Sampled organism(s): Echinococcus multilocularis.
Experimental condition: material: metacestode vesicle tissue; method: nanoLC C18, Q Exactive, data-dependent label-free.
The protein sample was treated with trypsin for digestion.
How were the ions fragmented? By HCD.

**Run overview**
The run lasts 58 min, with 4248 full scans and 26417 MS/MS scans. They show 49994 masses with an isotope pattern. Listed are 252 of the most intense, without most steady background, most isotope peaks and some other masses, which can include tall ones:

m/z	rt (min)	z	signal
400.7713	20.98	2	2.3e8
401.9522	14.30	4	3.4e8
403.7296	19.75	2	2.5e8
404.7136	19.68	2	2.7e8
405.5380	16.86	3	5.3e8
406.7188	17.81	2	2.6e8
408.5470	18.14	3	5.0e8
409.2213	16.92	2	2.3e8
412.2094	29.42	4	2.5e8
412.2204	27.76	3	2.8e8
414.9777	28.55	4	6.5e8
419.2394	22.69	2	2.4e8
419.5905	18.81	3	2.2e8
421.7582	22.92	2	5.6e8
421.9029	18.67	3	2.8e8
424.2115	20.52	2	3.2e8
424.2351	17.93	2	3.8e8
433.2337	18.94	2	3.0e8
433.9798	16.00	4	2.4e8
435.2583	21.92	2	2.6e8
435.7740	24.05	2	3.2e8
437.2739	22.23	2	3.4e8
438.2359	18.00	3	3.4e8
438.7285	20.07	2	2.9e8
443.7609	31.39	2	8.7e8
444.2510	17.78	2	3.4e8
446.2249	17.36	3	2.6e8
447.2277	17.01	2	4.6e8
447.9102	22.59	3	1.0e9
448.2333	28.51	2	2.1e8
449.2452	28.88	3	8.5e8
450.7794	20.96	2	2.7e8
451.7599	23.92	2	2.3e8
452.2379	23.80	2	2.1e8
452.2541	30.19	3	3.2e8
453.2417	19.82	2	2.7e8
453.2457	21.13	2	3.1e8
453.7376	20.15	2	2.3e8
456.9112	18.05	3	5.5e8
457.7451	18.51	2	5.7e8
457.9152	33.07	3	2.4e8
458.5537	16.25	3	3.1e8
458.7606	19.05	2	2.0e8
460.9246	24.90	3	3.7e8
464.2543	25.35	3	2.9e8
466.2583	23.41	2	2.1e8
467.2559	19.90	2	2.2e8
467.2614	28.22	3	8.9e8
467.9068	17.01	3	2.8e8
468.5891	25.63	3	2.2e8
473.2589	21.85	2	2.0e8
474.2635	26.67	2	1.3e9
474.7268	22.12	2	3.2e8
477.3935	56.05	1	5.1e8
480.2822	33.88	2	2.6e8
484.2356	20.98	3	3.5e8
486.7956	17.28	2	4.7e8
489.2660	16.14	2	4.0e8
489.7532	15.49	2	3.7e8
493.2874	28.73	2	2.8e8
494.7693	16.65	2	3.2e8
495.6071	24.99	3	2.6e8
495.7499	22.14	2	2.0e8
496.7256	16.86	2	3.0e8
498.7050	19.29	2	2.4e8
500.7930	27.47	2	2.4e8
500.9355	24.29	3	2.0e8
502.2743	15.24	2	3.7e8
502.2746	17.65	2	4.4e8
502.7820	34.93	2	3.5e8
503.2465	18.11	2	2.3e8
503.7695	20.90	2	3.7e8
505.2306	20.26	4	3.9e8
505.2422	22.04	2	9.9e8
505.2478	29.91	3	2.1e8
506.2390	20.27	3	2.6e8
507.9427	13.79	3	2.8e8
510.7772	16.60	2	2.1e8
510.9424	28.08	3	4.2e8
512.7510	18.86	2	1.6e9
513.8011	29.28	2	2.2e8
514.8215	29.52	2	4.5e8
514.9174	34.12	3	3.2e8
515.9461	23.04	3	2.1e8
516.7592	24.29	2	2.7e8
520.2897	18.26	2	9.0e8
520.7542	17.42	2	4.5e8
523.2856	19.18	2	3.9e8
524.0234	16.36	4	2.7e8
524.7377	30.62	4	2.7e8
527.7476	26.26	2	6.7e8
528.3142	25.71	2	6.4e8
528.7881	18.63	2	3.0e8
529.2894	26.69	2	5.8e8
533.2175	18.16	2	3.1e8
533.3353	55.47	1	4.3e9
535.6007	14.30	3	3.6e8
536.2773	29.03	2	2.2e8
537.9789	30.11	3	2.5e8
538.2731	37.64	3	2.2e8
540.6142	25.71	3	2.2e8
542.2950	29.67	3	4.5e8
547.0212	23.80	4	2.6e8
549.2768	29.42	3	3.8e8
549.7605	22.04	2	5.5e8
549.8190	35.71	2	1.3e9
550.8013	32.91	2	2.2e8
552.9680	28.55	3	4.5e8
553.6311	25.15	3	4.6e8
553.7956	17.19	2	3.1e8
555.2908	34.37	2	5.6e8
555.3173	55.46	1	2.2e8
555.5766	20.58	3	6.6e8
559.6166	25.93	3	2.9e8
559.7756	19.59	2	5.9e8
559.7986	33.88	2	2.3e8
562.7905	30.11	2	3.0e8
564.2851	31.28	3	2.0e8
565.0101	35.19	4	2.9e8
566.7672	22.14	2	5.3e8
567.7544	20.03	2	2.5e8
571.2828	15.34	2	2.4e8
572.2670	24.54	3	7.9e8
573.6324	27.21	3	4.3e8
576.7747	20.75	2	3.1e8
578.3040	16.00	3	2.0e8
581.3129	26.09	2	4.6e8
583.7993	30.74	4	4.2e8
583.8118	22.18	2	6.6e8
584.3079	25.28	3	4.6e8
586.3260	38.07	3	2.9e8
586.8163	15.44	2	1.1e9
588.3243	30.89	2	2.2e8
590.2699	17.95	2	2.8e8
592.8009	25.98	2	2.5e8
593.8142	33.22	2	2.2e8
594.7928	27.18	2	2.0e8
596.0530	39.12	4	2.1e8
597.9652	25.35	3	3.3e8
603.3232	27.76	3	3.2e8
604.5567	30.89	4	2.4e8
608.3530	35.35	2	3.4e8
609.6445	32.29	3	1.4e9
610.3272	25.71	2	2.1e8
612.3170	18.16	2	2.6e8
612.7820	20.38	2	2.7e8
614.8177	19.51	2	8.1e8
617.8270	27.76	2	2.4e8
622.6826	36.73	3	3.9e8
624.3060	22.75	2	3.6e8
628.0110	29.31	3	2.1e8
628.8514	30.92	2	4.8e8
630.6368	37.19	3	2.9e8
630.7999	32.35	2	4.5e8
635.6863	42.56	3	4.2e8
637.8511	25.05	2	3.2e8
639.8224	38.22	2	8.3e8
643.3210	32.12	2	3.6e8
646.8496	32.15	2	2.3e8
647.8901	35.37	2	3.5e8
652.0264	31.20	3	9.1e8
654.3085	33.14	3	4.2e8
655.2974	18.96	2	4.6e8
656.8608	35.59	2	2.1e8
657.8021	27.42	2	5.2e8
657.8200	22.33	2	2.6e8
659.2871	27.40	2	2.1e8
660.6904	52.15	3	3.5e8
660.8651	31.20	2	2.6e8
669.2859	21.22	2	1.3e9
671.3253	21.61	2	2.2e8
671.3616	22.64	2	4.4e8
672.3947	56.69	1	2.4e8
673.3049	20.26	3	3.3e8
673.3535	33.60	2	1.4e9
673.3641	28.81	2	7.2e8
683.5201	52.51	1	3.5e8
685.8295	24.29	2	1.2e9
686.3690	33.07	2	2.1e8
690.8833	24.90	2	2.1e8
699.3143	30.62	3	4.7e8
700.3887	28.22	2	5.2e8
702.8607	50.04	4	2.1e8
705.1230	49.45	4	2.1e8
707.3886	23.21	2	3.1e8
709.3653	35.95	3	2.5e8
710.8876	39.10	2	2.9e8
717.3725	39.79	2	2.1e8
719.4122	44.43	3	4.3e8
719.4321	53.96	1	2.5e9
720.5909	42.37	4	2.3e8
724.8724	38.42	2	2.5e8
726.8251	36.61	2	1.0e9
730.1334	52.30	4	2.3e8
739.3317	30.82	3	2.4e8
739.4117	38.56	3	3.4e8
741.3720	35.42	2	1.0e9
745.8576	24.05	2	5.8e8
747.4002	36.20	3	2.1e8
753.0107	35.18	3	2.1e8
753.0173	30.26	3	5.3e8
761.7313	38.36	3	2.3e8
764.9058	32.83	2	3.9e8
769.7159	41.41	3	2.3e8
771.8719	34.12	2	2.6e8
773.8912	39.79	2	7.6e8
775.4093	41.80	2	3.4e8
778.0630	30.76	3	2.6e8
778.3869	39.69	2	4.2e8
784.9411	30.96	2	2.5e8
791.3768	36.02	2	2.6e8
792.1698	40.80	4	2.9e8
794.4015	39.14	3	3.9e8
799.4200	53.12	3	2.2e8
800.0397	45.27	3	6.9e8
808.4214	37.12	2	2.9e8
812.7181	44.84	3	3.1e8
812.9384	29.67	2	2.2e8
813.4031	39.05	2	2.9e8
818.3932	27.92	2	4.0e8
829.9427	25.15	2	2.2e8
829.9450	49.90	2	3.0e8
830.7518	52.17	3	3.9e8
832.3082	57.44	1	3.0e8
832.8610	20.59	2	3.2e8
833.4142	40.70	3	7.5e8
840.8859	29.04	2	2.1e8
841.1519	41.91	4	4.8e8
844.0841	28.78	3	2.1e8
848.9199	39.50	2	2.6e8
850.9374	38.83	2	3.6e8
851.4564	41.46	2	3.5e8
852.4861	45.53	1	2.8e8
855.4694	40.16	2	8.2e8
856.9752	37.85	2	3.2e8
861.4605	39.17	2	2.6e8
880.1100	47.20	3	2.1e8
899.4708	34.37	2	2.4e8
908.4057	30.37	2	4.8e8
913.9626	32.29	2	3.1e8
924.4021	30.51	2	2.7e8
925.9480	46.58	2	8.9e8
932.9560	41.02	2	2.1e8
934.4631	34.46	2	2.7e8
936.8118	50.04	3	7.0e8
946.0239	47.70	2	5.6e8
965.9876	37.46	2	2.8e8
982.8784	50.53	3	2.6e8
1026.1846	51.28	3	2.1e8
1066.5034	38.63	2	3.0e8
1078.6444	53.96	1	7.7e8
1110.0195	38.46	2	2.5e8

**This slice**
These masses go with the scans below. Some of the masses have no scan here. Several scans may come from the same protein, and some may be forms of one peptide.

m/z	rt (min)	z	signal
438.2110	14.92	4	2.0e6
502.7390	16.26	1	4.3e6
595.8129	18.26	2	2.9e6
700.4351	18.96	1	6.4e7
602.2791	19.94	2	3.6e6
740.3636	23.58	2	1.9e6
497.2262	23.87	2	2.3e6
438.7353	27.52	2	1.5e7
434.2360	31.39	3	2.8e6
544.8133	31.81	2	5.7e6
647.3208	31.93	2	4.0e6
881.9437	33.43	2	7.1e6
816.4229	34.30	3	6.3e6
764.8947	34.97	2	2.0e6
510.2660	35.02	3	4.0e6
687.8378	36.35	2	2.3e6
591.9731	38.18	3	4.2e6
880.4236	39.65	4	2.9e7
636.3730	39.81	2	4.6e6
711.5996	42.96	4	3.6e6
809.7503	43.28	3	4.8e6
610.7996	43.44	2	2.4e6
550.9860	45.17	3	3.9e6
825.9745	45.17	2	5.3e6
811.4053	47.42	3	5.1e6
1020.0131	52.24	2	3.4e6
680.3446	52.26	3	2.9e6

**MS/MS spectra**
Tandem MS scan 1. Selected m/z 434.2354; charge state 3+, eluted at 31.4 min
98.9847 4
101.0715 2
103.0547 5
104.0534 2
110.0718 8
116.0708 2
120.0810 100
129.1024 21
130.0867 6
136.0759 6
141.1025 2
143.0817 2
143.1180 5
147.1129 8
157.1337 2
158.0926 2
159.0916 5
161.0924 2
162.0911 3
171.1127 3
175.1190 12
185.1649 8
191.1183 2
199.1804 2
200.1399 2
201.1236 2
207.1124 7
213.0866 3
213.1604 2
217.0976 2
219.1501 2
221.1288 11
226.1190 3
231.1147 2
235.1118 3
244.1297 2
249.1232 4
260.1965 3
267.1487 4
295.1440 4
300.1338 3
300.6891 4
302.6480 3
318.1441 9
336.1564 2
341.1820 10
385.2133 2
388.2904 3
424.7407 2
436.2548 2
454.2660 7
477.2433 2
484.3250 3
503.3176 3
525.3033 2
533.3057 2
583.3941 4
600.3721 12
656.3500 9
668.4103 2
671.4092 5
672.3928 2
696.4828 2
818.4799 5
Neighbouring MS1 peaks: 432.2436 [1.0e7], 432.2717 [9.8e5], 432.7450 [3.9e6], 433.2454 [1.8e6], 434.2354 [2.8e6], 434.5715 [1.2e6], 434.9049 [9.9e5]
Match: FSTFFAPDKIK (confidence 0.99)
Protein: Alkaline phosphatase (EmuJ_000393300, A0A068Y3P0)
Peak assignments:
147.1129	y1
260.1965	y2
388.2904	y3
503.3176	y4
600.3721	y5
300.6891	y5++
671.4092	y6
818.4799	y7
385.2133	y10+++
235.1118	b2
336.1564	b3
129.1024	y1-H2O
130.0867	y1-NH3
217.0976	b2-H2O
318.1441	b3-H2O
207.1124	a2
213.0866	internal PD
221.1288	internal TF-CO
231.1147	internal TF-H2O
244.1297	internal DK
249.1232	internal TF
267.1487	internal FF-CO
295.1440	internal FF
341.1820	internal PDK
454.2660	internal PDKI
120.0810	imm. F

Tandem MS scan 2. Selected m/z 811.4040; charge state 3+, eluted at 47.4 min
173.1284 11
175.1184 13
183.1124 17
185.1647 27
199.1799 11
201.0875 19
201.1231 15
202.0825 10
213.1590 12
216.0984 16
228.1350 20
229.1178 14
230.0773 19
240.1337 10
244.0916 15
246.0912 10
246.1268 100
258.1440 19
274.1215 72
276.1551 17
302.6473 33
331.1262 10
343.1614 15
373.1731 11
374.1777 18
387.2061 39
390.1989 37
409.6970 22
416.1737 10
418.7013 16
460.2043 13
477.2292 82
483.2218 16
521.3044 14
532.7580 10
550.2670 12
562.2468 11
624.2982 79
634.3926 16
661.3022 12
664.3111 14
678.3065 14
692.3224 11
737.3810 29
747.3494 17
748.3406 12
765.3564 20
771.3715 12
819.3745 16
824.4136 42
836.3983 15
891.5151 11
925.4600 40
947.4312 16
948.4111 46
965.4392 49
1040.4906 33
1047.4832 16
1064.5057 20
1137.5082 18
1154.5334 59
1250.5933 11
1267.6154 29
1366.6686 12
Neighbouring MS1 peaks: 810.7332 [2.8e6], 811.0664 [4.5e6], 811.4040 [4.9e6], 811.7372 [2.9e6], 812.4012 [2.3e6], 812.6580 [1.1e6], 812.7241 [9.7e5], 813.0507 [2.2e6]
Match: C(cam)IIYNTAEVVLNDTSLFSNEK isolated at M+2 (confidence 0.99)
Protein: Otoferlin (A0A0S4MK67)
Peak assignments:
276.1551	y2
390.1989	y3
477.2292	y4
624.2982	y5
737.3810	y6
824.4136	y7
925.4600	y8
1040.4906	y9
1154.5334	y10
1267.6154	y11
274.1215	b2
387.2061	b3
550.2670	b4
664.3111	b5
765.3564	b6
836.3983	b7
965.4392	b8
1064.5057	b9
258.1440	y2-H2O
373.1731	y3-NH3
460.2043	y4-NH3
1137.5082	y10-NH3
1250.5933	y11-NH3
747.3494	b6-H2O
819.3745	b7-NH3
947.4312	b8-H2O
948.4111	b8-NH3
1047.4832	b9-NH3
246.1268	a2
173.1284	internal SL-CO
183.1124	internal SL-H2O
185.1647	internal VL-CO
201.0875	internal AE
201.1231	internal SL
202.0825	internal SN
213.1590	internal VL
216.0984	internal NT
228.1350	internal LN
229.1178	internal EV
230.0773	internal ND
244.0916	internal NE
331.1262	internal NDT
343.1614	internal LND
416.1737	internal NTAE

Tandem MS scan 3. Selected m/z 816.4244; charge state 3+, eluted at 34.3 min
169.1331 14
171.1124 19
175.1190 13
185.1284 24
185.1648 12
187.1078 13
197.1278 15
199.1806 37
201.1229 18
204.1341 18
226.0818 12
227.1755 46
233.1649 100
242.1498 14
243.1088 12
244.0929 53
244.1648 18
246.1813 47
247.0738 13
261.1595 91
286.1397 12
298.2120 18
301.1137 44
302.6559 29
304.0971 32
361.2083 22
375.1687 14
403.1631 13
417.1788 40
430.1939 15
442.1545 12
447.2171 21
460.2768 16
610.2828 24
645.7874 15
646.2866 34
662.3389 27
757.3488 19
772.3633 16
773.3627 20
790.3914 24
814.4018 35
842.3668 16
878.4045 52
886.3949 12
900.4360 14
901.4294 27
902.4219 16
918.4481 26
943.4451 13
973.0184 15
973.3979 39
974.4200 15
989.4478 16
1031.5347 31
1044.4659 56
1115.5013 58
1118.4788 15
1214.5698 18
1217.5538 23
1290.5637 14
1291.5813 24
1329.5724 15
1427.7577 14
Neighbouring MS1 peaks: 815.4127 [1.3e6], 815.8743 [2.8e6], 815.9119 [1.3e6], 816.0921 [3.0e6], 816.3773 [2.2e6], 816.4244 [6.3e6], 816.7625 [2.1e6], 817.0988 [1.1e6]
Match: FLINQC(cam)DKPVTVLQQSDVDVK isolated at M+1 (confidence 0.65) or FLIN(deam)QC(cam)DKPVTVLQQSDVDVK (confidence 0.20)
Either deamidation, or the instrument picked a heavier isotope.
Protein: Leucine rich repeat containing protein 16C (EmuJ_000685100, A0A068YAL7)
Peak assignments (top candidate):
246.1813	y2
361.2083	y3
460.2768	y4
662.3389	y6
790.3914	y7
918.4481	y8
1031.5347	y9
261.1595	b2
773.3627	y7-NH3
900.4360	y8-H2O
901.4294	y8-NH3
233.1649	a2
430.1939	internal QSDV

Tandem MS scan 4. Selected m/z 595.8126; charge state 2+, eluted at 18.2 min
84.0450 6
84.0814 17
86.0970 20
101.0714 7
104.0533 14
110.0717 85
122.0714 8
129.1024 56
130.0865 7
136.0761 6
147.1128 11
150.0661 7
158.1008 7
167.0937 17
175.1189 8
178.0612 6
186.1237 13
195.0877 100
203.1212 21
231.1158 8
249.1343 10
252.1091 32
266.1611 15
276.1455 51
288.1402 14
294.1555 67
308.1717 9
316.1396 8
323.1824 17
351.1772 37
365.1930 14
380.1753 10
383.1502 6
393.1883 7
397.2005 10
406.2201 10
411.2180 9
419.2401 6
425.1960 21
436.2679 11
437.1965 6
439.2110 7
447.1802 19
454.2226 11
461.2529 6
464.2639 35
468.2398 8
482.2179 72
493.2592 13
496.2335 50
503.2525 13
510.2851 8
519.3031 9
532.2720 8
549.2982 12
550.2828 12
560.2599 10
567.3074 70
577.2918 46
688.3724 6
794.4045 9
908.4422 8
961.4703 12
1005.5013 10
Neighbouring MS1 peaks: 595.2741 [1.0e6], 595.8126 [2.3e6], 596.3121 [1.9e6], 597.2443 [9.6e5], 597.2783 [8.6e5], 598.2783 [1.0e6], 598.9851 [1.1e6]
Match: GKPNGSDFLQK (confidence 0.90)
Protein: Leucine rich repeat containing protein 16C (EmuJ_000685100, A0A068YAL7)
Peak assignments:
147.1128	y1
794.4045	y7
908.4422	y8
1005.5013	y9
503.2525	y9++
186.1237	b2
129.1024	y1-H2O
130.0865	y1-NH3
84.0450	imm. Q-NH3
84.0814	imm. K-NH3
86.0970	imm. L/I
101.0714	imm. Q

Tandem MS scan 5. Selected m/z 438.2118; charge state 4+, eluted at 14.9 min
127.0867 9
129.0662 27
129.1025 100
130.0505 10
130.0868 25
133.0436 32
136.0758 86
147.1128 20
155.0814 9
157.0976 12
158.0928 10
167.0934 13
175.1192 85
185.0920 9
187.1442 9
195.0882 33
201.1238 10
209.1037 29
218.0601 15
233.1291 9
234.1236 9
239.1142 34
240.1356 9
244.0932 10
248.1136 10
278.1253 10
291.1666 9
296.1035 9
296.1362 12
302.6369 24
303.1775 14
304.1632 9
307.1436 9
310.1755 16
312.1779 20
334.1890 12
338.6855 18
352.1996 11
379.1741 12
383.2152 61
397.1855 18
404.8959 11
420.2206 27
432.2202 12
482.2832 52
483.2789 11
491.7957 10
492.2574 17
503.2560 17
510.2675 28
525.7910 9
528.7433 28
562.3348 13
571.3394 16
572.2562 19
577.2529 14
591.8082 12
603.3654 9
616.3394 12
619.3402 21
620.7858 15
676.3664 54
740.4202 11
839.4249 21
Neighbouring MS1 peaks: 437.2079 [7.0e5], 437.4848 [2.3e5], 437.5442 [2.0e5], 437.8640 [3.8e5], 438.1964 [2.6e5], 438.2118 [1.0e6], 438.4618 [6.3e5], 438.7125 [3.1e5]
Match: ITHASPSGC(cam)YGHVAHR (confidence 0.99)
Protein: Alkaline phosphatase (EmuJ_000393300, A0A068Y3P0)
Peak assignments:
175.1192	y1
312.1779	y2
383.2152	y3
482.2832	y4
619.3402	y5
310.1755	y5++
676.3664	y6
338.6855	y6++
839.4249	y7
420.2206	y7++
528.7433	y9++
572.2562	y10++
620.7858	y11++
352.1996	b3
510.2675	b5
304.1632	b6++
158.0928	y1-NH3
233.1291	y4-NH3++
334.1890	b3-H2O
492.2574	b5-H2O
187.1442	a2
157.0976	internal SP-CO
167.0934	internal GH-CO
185.0920	internal SP
195.0882	internal GH
209.1037	internal HA
218.0601	internal GC(cam)
239.1142	internal TH
278.1253	internal HAS-H2O
296.1362	internal HAS
397.1855	internal THAS
133.0436	imm. C(cam)
136.0758	imm. Y

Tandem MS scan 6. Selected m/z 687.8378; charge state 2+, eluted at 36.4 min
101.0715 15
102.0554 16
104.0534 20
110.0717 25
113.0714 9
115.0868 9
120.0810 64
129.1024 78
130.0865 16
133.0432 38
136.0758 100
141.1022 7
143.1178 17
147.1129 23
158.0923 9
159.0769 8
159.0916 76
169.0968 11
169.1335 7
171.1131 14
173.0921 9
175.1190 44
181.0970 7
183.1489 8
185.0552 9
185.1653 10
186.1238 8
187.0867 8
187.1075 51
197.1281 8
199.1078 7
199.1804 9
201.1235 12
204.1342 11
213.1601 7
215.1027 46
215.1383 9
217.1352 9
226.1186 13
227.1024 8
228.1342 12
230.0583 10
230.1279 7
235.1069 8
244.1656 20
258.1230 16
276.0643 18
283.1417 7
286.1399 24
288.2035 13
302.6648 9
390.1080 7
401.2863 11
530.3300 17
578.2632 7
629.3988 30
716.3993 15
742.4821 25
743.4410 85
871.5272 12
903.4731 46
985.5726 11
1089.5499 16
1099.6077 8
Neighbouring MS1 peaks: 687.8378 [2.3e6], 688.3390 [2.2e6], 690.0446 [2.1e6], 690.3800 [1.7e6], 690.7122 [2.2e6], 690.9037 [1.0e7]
Match: C(cam)DNNEIVELLR (confidence 0.99)
Protein: Leucine rich repeat containing protein 16C (EmuJ_000685100, A0A068YAL7)
Peak assignments:
175.1190	y1
288.2035	y2
401.2863	y3
530.3300	y4
629.3988	y5
742.4821	y6
871.5272	y7
985.5726	y8
1099.6077	y9
276.0643	b2
390.1080	b3
158.0923	y1-NH3
133.0432	a1
102.0554	imm. E

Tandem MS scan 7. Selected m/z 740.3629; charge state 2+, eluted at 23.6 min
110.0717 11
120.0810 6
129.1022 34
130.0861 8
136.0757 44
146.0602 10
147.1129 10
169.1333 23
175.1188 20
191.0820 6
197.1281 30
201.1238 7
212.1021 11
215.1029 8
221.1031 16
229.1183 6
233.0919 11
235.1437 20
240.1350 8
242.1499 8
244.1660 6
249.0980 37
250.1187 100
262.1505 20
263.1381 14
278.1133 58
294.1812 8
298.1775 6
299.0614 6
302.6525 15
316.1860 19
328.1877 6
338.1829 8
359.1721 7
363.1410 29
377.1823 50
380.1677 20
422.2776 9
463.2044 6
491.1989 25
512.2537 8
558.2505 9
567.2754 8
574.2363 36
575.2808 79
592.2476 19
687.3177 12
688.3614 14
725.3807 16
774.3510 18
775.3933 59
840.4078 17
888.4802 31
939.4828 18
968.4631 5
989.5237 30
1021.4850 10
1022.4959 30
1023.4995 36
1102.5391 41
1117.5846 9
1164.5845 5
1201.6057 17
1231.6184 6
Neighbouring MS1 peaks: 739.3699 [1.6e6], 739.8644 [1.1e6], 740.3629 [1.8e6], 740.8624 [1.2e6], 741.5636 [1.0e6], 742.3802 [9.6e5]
Match: NYVYVDSSEKFK isolated at M+1 (confidence 0.99)
Protein: Alkaline phosphatase (EmuJ_000393300, A0A068Y3P0)
Peak assignments:
147.1129	y1
294.1812	y2
422.2776	y3
725.3807	y6
840.4078	y7
939.4828	y8
1102.5391	y9
1201.6057	y10
278.1133	b2
377.1823	b3
129.1022	y1-H2O
130.0861	y1-NH3
359.1721	b3-H2O
250.1187	a2
120.0810	imm. F
136.0757	imm. Y

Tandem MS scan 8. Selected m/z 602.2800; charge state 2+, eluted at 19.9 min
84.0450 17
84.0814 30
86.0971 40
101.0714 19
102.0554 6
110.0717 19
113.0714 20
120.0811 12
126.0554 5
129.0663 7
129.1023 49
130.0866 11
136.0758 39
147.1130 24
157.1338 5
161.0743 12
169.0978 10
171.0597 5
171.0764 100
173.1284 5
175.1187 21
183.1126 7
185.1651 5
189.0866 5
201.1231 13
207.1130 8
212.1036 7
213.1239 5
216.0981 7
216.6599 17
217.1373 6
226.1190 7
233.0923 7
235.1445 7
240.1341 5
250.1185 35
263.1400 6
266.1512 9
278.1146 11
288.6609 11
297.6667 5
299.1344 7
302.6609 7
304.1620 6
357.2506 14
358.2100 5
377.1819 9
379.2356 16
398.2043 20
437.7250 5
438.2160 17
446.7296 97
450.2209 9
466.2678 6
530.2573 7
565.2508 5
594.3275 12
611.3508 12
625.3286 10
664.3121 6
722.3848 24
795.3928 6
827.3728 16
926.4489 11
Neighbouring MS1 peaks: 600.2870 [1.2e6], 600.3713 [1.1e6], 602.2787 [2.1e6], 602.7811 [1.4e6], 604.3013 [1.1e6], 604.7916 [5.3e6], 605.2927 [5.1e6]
Match: NYVYVDSSEK (confidence 0.99)
Protein: Alkaline phosphatase (EmuJ_000393300, A0A068Y3P0)
Peak assignments:
147.1130	y1
450.2209	y4
565.2508	y5
664.3121	y6
827.3728	y7
926.4489	y8
278.1146	b2
377.1819	b3
129.1023	y1-H2O
130.0866	y1-NH3
250.1185	a2
84.0450	imm. E-H2O
84.0814	imm. K-NH3
102.0554	imm. E
136.0758	imm. Y

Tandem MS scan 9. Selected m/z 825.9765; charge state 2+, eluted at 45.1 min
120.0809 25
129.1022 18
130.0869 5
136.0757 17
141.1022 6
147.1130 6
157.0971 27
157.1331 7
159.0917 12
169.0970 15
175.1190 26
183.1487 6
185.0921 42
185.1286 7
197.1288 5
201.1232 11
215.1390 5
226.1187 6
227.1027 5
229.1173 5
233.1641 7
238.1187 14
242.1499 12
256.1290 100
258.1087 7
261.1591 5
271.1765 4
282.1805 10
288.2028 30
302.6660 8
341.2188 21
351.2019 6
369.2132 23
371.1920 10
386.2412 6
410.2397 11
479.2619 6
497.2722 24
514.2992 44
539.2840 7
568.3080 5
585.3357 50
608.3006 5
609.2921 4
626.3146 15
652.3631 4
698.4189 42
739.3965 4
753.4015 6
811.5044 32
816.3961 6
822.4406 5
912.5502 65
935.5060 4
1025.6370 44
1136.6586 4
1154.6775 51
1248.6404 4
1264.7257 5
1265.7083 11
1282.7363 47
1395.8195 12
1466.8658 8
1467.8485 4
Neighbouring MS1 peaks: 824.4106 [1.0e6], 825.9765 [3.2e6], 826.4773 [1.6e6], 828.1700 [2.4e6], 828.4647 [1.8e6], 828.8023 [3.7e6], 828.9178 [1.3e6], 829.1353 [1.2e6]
Match: SPALQELTLLAPELR (confidence 0.99)
Protein: Leucine rich repeat containing protein 16C (EmuJ_000685100, A0A068YAL7)
Peak assignments:
175.1190	y1
288.2028	y2
514.2992	y4
585.3357	y5
698.4189	y6
811.5044	y7
912.5502	y8
1025.6370	y9
1154.6775	y10
1282.7363	y11
1395.8195	y12
1466.8658	y13
185.0921	b2
256.1290	b3
369.2132	b4
497.2722	b5
626.3146	b6
739.3965	b7
271.1765	y2-NH3
568.3080	y5-NH3
1136.6586	y10-H2O
1264.7257	y11-H2O
1265.7083	y11-NH3
238.1187	b3-H2O
351.2019	b4-H2O
479.2619	b5-H2O
608.3006	b6-H2O
609.2921	b6-NH3
822.4406	b8-H2O
157.0971	a2
341.2188	a4
141.1022	internal PA-CO
157.1331	internal AL-CO
169.0970	internal PA
185.1286	internal AL
197.1288	internal LT-H2O
215.1390	internal LT
227.1027	internal PE
242.1499	internal LQ
258.1087	internal QE
282.1805	internal PAL
371.1920	internal LQE
410.2397	internal PALQ
539.2840	internal PALQE
652.3631	internal PALQEL

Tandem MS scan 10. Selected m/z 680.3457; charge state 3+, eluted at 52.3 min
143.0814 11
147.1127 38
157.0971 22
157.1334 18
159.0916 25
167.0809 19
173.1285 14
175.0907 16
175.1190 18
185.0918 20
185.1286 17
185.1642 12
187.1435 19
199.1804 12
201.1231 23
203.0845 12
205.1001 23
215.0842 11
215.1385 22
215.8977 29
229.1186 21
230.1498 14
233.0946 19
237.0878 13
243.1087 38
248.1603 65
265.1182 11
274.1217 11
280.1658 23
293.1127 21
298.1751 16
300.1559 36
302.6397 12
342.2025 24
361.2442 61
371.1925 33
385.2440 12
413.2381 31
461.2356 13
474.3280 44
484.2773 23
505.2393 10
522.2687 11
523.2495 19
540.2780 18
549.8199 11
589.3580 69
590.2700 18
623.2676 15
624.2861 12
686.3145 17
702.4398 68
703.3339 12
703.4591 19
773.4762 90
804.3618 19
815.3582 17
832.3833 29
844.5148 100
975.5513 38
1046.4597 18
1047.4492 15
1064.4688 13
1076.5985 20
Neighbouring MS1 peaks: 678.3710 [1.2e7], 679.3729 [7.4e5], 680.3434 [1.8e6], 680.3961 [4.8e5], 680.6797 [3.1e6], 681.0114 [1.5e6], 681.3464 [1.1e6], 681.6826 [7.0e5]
Match: AGNPSLYEMTMAALDILTK (confidence 0.99)
Protein: Alkaline phosphatase (EmuJ_000393300, A0A068Y3P0)
Peak assignments:
147.1127	y1
248.1603	y2
361.2442	y3
474.3280	y4
589.3580	y5
702.4398	y6
773.4762	y7
844.5148	y8
975.5513	y9
1076.5985	y10
243.1087	b3
540.2780	b6
703.3339	b7
832.3833	b8
1064.4688	b10
230.1498	y2-H2O
522.2687	b6-H2O
523.2495	b6-NH3
686.3145	b7-NH3
815.3582	b8-NH3
1046.4597	b10-H2O
1047.4492	b10-NH3
143.0814	internal AA
157.0971	internal PS-CO
157.1334	internal AL-CO
167.0809	internal PS-H2O
173.1285	internal SL-CO
175.0907	internal MA-CO
185.0918	internal PS
185.1286	internal AL
187.1435	internal LT-CO
201.1231	internal SL
203.0845	internal MA
205.1001	internal MT-CO
215.0842	internal MT-H2O
215.1385	internal LT
229.1186	internal LD
233.0946	internal MT
265.1182	internal YE-CO
274.1217	internal MAA
280.1658	internal PSL-H2O
293.1127	internal YE
298.1751	internal PSL
300.1559	internal ALD
342.2025	internal LDI
371.1925	internal AALD
413.2381	internal ALDI
461.2356	internal PSLY

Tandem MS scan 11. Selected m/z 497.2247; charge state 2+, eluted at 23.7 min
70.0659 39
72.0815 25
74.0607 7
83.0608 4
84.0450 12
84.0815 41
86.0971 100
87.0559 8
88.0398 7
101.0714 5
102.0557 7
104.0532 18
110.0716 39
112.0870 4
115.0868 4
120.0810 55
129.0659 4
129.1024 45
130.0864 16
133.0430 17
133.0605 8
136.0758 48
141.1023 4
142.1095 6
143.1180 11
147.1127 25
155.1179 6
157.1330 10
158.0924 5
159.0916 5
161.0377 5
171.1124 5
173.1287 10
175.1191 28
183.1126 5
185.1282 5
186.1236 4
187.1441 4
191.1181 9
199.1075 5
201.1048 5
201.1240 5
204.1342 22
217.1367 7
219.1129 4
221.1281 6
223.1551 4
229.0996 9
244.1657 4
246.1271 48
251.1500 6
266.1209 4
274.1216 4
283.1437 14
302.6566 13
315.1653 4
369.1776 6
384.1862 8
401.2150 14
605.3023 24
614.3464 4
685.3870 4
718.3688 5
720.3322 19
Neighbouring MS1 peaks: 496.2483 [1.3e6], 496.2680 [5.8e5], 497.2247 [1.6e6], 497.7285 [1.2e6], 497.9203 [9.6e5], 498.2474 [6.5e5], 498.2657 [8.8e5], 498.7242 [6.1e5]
Match: C(cam)LDGFPER (confidence 0.98)
Protein: Leucine rich repeat containing protein 16C (EmuJ_000685100, A0A068YAL7)
Peak assignments:
175.1191	y1
401.2150	y3
605.3023	y5
720.3322	y6
274.1216	b2
158.0924	y1-NH3
384.1862	y3-NH3
133.0430	a1
246.1271	a2
70.0659	imm. P
84.0450	imm. E-H2O
86.0971	imm. L/I
88.0398	imm. D
102.0557	imm. E
112.0870	imm. R-NH3
120.0810	imm. F

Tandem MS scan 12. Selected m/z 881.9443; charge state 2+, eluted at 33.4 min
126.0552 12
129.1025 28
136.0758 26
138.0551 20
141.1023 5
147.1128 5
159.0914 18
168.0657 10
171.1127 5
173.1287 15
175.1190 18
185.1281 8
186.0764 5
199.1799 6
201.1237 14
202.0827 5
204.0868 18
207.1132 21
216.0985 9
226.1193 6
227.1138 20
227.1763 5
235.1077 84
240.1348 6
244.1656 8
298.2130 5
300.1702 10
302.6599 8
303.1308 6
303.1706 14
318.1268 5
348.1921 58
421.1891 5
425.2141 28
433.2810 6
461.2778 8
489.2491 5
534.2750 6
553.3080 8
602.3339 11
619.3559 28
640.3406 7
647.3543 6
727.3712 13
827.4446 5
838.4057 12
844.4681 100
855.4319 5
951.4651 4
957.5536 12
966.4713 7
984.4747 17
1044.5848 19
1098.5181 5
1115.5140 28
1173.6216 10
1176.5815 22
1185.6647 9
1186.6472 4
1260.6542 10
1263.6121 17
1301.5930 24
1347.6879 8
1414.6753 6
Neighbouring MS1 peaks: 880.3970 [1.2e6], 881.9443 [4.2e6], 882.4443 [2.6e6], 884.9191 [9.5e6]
Match: KEEISPQYWENLAR (confidence 0.90)
Protein: Alkaline phosphatase (EmuJ_000393300, A0A068Y3P0)
Peak assignments:
175.1190	y1
951.4651	y7
1176.5815	y9
1263.6121	y10
240.1348	b2-H2O
136.0758	imm. Y
159.0914	imm. W
Further peaks fit a co-eluting peptide: YALLWMEQSSKPTHA, 2+, precursor 881.44. Ions: y2 227.1138, b2 235.1077, b3 348.1921, y4 425.2141, b4 461.2778, y5 553.3080, y6 640.3406, b5 647.3543, y7 727.3712, y8 855.4319, y9 984.4747, y10 1115.5140, y11 1301.5930, y12 1414.6753

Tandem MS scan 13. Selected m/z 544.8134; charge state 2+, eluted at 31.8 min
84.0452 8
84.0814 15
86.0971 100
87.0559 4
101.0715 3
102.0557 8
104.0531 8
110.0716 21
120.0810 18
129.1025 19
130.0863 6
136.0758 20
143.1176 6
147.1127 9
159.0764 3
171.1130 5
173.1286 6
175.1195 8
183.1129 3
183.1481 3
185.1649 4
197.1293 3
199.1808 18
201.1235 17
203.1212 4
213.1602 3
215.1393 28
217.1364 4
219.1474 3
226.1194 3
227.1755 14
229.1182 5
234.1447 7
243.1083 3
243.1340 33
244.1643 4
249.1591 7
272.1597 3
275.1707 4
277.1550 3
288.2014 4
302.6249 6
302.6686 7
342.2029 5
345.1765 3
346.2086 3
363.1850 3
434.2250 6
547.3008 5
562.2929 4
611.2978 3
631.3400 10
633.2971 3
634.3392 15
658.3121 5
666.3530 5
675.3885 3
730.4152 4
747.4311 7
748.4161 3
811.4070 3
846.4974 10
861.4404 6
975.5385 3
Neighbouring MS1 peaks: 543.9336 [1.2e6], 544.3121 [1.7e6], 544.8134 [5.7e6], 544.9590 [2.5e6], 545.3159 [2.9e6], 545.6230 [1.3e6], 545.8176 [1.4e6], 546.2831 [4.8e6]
Match: LEVLSLAESK (confidence 0.99)
Protein: Leucine rich repeat containing protein 16C (EmuJ_000685100, A0A068YAL7)
Peak assignments:
147.1127	y1
234.1447	y2
363.1850	y3
434.2250	y4
547.3008	y5
634.3392	y6
747.4311	y7
846.4974	y8
975.5385	y9
243.1340	b2
342.2029	b3
129.1025	y1-H2O
130.0863	y1-NH3
345.1765	y3-H2O
215.1393	a2
173.1286	internal LS-CO
183.1129	internal LS-H2O
185.1649	internal VL-CO
201.1235	internal LS
213.1602	internal VL
229.1182	internal EV
272.1597	internal SLA
84.0452	imm. E-H2O
84.0814	imm. K-NH3
86.0971	imm. L/I
102.0557	imm. E

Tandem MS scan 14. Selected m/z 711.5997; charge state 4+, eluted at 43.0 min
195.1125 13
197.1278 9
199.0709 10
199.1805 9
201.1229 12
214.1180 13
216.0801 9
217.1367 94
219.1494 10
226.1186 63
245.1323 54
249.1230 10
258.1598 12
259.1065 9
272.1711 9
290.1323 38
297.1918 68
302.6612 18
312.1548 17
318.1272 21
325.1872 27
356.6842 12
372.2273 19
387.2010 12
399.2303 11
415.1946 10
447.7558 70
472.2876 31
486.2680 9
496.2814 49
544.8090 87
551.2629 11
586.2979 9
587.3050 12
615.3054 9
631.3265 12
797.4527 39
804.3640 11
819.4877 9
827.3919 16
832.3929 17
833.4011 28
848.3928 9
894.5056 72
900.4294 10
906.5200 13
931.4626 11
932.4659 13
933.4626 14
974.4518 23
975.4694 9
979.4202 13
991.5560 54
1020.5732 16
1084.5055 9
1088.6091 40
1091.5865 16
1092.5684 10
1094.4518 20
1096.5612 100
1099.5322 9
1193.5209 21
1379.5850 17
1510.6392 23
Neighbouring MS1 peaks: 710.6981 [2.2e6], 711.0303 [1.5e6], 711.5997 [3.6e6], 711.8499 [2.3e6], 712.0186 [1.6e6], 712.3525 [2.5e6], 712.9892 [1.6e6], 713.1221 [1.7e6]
Match: LMMWVDMFDRDEGKPPPPIDVTPR isolated at M+1 (confidence 0.90)
Protein: Otoferlin (A0A0S4MK67)
Peak assignments:
272.1711	y2
472.2876	y4
797.4527	y7
399.2303	y7++
894.5056	y8
447.7558	y8++
991.5560	y9
496.2814	y9++
1088.6091	y10
544.8090	y10++
245.1323	b2
217.1367	a2
195.1125	internal PP
201.1229	internal VT
290.1323	internal MW-CO
318.1272	internal MW

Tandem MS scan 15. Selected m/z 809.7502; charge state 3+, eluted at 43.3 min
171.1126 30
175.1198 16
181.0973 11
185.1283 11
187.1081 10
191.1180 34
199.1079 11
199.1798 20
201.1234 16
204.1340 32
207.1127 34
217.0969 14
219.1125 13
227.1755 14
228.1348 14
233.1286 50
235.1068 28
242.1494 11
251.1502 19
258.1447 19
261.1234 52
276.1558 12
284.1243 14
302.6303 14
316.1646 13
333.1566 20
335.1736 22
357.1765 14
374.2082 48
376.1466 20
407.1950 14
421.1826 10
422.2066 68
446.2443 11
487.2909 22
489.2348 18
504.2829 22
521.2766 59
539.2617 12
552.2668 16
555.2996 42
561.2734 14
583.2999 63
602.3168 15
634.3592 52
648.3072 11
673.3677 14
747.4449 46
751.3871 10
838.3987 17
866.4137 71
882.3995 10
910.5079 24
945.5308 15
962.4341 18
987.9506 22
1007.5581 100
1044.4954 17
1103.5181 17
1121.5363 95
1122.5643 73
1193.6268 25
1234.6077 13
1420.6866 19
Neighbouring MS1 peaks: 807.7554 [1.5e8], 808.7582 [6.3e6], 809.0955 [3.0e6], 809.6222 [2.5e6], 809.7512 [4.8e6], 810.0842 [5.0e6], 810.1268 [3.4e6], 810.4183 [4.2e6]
Match: AFNLHPADPTGLADPYLIVSMGK (confidence 0.99)
Protein: Otoferlin (A0A0S4MK67)
Peak assignments:
204.1340	y2
335.1736	y3
422.2066	y4
521.2766	y5
634.3592	y6
747.4449	y7
910.5079	y8
1007.5581	y9
504.2829	y9++
1193.6268	y11
219.1125	b2
333.1566	b3
446.2443	b4
583.2999	b5
751.3871	b7
866.4137	b8
1121.5363	b11
561.2734	b11++
1234.6077	b12
1420.6866	b14
187.1081	y2-NH3
673.3677	y13-H2O++
1103.5181	b11-H2O
552.2668	b11-H2O++
191.1180	a2
555.2996	a5
171.1126	internal GL
181.0973	internal PT-H2O
185.1283	internal LA
199.1079	internal PT
199.1798	internal LI-CO
227.1755	internal LI
228.1348	internal NL
233.1286	internal PY-CO
242.1494	internal GLA
251.1502	internal LH
261.1234	internal PY
284.1243	internal PAD
357.1765	internal GLAD
374.2082	internal PYL
421.1826	internal HPAD
487.2909	internal PYLI
489.2348	internal DPYL

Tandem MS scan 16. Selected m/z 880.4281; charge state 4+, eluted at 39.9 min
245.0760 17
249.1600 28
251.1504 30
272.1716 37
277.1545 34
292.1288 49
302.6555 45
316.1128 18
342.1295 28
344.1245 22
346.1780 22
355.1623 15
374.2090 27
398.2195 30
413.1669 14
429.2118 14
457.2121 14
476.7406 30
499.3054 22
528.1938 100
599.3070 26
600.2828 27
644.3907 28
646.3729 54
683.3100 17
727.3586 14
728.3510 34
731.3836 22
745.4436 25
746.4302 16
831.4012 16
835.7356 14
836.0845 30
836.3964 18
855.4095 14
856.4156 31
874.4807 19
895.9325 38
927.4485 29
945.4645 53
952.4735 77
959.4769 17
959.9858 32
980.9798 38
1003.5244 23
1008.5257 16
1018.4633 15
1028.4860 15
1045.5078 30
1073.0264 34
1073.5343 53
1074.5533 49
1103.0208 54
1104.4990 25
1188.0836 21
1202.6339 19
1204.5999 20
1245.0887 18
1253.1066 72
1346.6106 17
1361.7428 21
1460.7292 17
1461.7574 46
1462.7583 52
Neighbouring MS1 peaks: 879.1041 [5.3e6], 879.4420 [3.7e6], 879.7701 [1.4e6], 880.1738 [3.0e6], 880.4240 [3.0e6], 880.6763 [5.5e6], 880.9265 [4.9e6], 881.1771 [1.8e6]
Match: LYPIPEDADPPESVEELHSFSTLPQQTHWR (confidence 0.90)
Protein: Otoferlin (A0A0S4MK67)
Peak assignments:
599.3070	y4
727.3586	y5
855.4095	y6
952.4735	y7
476.7406	y7++
1204.5999	y20++
1253.1066	y21++
835.7356	y21+++
277.1545	b2
374.2090	b3
249.1600	a2

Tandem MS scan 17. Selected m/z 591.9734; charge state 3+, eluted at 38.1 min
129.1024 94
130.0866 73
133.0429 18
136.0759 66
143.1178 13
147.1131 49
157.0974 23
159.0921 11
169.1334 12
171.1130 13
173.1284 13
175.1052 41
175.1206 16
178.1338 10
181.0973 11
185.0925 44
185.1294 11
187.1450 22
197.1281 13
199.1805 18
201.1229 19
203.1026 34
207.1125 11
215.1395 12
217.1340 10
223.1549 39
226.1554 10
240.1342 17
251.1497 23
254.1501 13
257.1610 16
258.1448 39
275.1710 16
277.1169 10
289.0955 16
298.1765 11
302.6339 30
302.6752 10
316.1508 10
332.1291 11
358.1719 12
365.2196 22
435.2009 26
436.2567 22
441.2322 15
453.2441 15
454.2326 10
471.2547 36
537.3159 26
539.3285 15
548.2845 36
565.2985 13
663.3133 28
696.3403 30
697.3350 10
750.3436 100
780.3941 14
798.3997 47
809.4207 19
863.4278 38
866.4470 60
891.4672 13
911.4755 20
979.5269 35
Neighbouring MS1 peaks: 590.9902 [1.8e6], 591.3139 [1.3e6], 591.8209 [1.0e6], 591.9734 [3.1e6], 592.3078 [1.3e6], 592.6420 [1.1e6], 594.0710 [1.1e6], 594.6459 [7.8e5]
Match: DNKLPTEILSDLC(cam)QK (confidence 0.99)
Protein: Otoferlin (A0A0S4MK67)
Peak assignments:
147.1131	y1
275.1710	y2
435.2009	y3
548.2845	y4
663.3133	y5
750.3436	y6
863.4278	y7
358.1719	b3
471.2547	b4
798.3997	b7
911.4755	b8
129.1024	y1-H2O
130.0866	y1-NH3
257.1610	y2-H2O
258.1448	y2-NH3
453.2441	b4-H2O
454.2326	b4-NH3
780.3941	b7-H2O
316.1508	internal LSD
441.2322	internal LPTE
133.0429	imm. C(cam)

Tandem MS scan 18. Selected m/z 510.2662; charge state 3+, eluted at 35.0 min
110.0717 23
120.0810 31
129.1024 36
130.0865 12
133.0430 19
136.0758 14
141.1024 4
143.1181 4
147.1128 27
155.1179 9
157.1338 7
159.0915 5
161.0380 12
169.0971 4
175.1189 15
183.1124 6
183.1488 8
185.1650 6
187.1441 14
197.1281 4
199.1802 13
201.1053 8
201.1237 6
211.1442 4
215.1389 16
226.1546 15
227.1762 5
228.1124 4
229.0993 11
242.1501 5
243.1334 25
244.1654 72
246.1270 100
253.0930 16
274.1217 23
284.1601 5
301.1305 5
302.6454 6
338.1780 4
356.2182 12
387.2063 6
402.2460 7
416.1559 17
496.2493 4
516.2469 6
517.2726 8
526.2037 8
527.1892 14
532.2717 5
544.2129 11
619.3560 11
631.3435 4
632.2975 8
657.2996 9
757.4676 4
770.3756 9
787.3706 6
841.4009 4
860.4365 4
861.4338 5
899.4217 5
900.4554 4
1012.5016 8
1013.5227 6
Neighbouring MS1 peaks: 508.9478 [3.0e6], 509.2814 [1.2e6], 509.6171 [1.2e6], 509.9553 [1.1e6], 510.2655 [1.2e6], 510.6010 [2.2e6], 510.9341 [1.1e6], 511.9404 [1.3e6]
Match: C(cam)ILELIQYHDPK (confidence 0.99)
Protein: Leucine rich repeat containing protein 16C (EmuJ_000685100, A0A068YAL7)
Peak assignments:
147.1128	y1
244.1654	y2
496.2493	y4
787.3706	y6
900.4554	y7
274.1217	b2
387.2063	b3
516.2469	b4
129.1024	y1-H2O
130.0865	y1-NH3
226.1546	y2-H2O
133.0430	a1
246.1270	a2
199.1802	internal IL-CO
215.1389	internal LE-CO
227.1762	internal IL
242.1501	internal IQ
243.1334	internal LE
253.0930	internal HD
301.1305	internal YH
356.2182	internal ILE
416.1559	internal YHD
544.2129	internal QYHD
110.0717	imm. H
136.0758	imm. Y

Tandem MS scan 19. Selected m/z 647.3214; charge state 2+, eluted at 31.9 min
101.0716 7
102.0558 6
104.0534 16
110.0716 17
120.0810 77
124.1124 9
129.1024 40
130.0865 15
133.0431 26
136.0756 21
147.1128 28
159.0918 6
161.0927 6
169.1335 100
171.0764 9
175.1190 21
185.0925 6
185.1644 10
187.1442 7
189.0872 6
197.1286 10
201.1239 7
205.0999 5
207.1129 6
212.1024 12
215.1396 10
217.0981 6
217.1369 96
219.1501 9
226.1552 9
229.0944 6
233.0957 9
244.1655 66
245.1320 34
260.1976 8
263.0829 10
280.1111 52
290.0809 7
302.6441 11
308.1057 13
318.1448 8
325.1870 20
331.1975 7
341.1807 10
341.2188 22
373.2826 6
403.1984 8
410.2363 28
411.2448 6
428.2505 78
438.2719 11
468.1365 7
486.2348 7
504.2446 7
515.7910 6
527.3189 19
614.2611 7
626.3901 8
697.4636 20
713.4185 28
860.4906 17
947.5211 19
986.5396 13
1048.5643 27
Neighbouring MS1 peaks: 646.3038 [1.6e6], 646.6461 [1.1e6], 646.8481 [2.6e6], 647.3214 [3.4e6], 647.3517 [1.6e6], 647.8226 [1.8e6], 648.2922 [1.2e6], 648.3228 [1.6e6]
Match: C(cam)FC(cam)EPNIIIK (confidence 0.99)
Protein: Otoferlin (A0A0S4MK67)
Peak assignments:
147.1128	y1
260.1976	y2
373.2826	y3
697.4636	y6
986.5396	y8
308.1057	b2
468.1365	b3
129.1024	y1-H2O
130.0865	y1-NH3
133.0431	a1
280.1111	a2
325.1870	internal PNI
341.2188	internal NII
438.2719	internal PNII
102.0558	imm. E
120.0810	imm. F
Further peaks fit a co-eluting peptide: IMTSFSVVPSPK, 2+, precursor 646.85. Ions: y2 244.1655, b2 245.1320, y3 331.1975, y4 428.2505, y5 527.3189, y6 626.3901, y7 713.4185, y8 860.4906, y9 947.5211, y10 1048.5643

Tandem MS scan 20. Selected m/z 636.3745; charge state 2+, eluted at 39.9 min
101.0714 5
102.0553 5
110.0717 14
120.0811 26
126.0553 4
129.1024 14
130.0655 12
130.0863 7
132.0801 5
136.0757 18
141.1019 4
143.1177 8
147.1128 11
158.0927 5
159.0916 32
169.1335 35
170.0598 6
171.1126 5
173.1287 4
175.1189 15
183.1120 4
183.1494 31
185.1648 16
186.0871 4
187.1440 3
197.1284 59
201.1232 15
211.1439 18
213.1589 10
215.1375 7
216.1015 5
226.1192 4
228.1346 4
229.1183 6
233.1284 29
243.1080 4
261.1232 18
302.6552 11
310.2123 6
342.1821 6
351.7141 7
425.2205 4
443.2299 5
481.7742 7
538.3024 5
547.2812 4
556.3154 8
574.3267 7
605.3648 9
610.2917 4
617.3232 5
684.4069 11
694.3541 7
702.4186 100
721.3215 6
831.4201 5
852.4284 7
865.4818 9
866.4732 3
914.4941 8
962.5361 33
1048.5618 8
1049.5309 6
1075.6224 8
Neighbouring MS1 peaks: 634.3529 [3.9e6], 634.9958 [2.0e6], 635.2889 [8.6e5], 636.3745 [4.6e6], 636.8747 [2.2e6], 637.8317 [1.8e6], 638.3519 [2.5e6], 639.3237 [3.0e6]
Match: VPLPYPPFTIK (confidence 0.99)
Protein: Alkaline phosphatase (EmuJ_000393300, A0A068Y3P0)
Peak assignments:
147.1128	y1
605.3648	y5
702.4186	y6
351.7141	y6++
865.4818	y7
962.5361	y8
481.7742	y8++
1075.6224	y9
197.1284	b2
310.2123	b3
129.1024	y1-H2O
130.0863	y1-NH3
684.4069	y6-H2O
169.1335	a2
183.1494	internal PL-CO
187.1440	internal TI-CO
211.1439	internal PL
215.1375	internal TI
233.1284	internal PY-CO
261.1232	internal PY
342.1821	internal PPF
443.2299	internal PPFT
556.3154	internal PPFTI
120.0811	imm. F
136.0757	imm. Y

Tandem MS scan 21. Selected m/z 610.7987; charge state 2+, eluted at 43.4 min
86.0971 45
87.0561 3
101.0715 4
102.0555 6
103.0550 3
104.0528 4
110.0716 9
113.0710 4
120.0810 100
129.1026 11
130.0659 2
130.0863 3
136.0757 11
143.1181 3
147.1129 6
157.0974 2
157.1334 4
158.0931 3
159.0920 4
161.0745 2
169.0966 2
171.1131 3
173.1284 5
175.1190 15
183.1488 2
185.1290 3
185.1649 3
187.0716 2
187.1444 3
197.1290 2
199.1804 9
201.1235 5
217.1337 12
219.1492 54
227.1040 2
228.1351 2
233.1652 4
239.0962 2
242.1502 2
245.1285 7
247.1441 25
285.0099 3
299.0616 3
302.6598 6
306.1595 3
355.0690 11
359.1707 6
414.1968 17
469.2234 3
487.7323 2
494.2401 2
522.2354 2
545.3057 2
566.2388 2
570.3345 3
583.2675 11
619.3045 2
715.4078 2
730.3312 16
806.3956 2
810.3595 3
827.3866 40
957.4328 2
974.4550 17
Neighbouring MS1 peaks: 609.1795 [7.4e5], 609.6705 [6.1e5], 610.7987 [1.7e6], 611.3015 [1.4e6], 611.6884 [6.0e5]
Match: FVFPFNYMR (confidence 0.99)
Protein: Otoferlin (A0A0S4MK67)
Peak assignments:
175.1190	y1
306.1595	y2
469.2234	y3
583.2675	y4
730.3312	y5
827.3866	y6
414.1968	y6++
974.4550	y7
487.7323	y7++
247.1441	b2
158.0931	y1-NH3
566.2388	y4-NH3
810.3595	y6-NH3
957.4328	y7-NH3
219.1492	a2
217.1337	internal FP-CO
245.1285	internal FP
359.1707	internal PFN
522.2354	internal PFNY
87.0561	imm. N
104.0528	imm. M
120.0810	imm. F
136.0757	imm. Y

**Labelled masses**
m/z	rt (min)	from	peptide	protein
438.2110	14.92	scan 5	ITHASPSGC(cam)YGHVAHR	Alkaline phosphatase (A0A068Y3P0)
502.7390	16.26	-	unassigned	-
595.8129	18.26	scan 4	GKPNGSDFLQK	Leucine rich repeat containing protein 16C (A0A068YAL7)
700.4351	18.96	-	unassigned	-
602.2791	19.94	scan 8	NYVYVDSSEK	Alkaline phosphatase (A0A068Y3P0)
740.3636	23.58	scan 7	NYVYVDSSEKFK isolated at M+1	Alkaline phosphatase (A0A068Y3P0)
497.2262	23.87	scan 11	C(cam)LDGFPER	Leucine rich repeat containing protein 16C (A0A068YAL7)
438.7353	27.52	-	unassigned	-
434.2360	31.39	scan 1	FSTFFAPDKIK	Alkaline phosphatase (A0A068Y3P0)
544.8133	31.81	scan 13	LEVLSLAESK	Leucine rich repeat containing protein 16C (A0A068YAL7)
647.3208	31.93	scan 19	C(cam)FC(cam)EPNIIIK	Otoferlin (A0A0S4MK67)
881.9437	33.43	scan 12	KEEISPQYWENLAR	Alkaline phosphatase (A0A068Y3P0)
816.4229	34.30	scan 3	FLINQC(cam)DKPVTVLQQSDVDVK isolated at M+1 (uncertain)	Leucine rich repeat containing protein 16C (A0A068YAL7)
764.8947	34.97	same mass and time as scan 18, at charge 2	C(cam)ILELIQYHDPK	Leucine rich repeat containing protein 16C (A0A068YAL7)
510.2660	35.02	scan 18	C(cam)ILELIQYHDPK	Leucine rich repeat containing protein 16C (A0A068YAL7)
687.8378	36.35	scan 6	C(cam)DNNEIVELLR	Leucine rich repeat containing protein 16C (A0A068YAL7)
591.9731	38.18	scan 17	DNKLPTEILSDLC(cam)QK	Otoferlin (A0A0S4MK67)
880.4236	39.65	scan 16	LYPIPEDADPPESVEELHSFSTLPQQTHWR	Otoferlin (A0A0S4MK67)
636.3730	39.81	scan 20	VPLPYPPFTIK	Alkaline phosphatase (A0A068Y3P0)
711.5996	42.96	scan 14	LMMWVDMFDRDEGKPPPPIDVTPR isolated at M+1	Otoferlin (A0A0S4MK67)
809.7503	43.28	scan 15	AFNLHPADPTGLADPYLIVSMGK	Otoferlin (A0A0S4MK67)
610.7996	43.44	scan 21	FVFPFNYMR	Otoferlin (A0A0S4MK67)
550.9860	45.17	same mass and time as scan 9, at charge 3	SPALQELTLLAPELR	Leucine rich repeat containing protein 16C (A0A068YAL7)
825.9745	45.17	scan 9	SPALQELTLLAPELR	Leucine rich repeat containing protein 16C (A0A068YAL7)
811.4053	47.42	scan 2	C(cam)IIYNTAEVVLNDTSLFSNEK isolated at M+2	Otoferlin (A0A0S4MK67)
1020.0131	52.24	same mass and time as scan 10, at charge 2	AGNPSLYEMTMAALDILTK	Alkaline phosphatase (A0A068Y3P0)
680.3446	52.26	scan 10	AGNPSLYEMTMAALDILTK	Alkaline phosphatase (A0A068Y3P0)

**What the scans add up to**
- Scans 1, 5, 7, 8, 10, 12 and 20: 7 peptides of Alkaline phosphatase (EmuJ_000393300, A0A068Y3P0). These scans cover residues 24-48, 184-199, 274-285, 312-330 and 400-410 of its 533 residues.
- Scans 2, 14, 15, 16, 17, 19 and 21: 7 peptides of Otoferlin (A0A0S4MK67). These scans cover residues 987-996, 1629-1658, 1668-1690, 1775-1789, 1871-1894, 1903-1923 and 1960-1968 of its 2160 residues.
- Scans 3, 4, 6, 9, 11, 13 and 18: 7 peptides of Leucine rich repeat containing protein 16C (EmuJ_000685100, A0A068YAL7). These scans cover residues 154-164, 325-339, 365-374, 490-500, 557-568, 597-617 and 802-809 of its 1079 residues.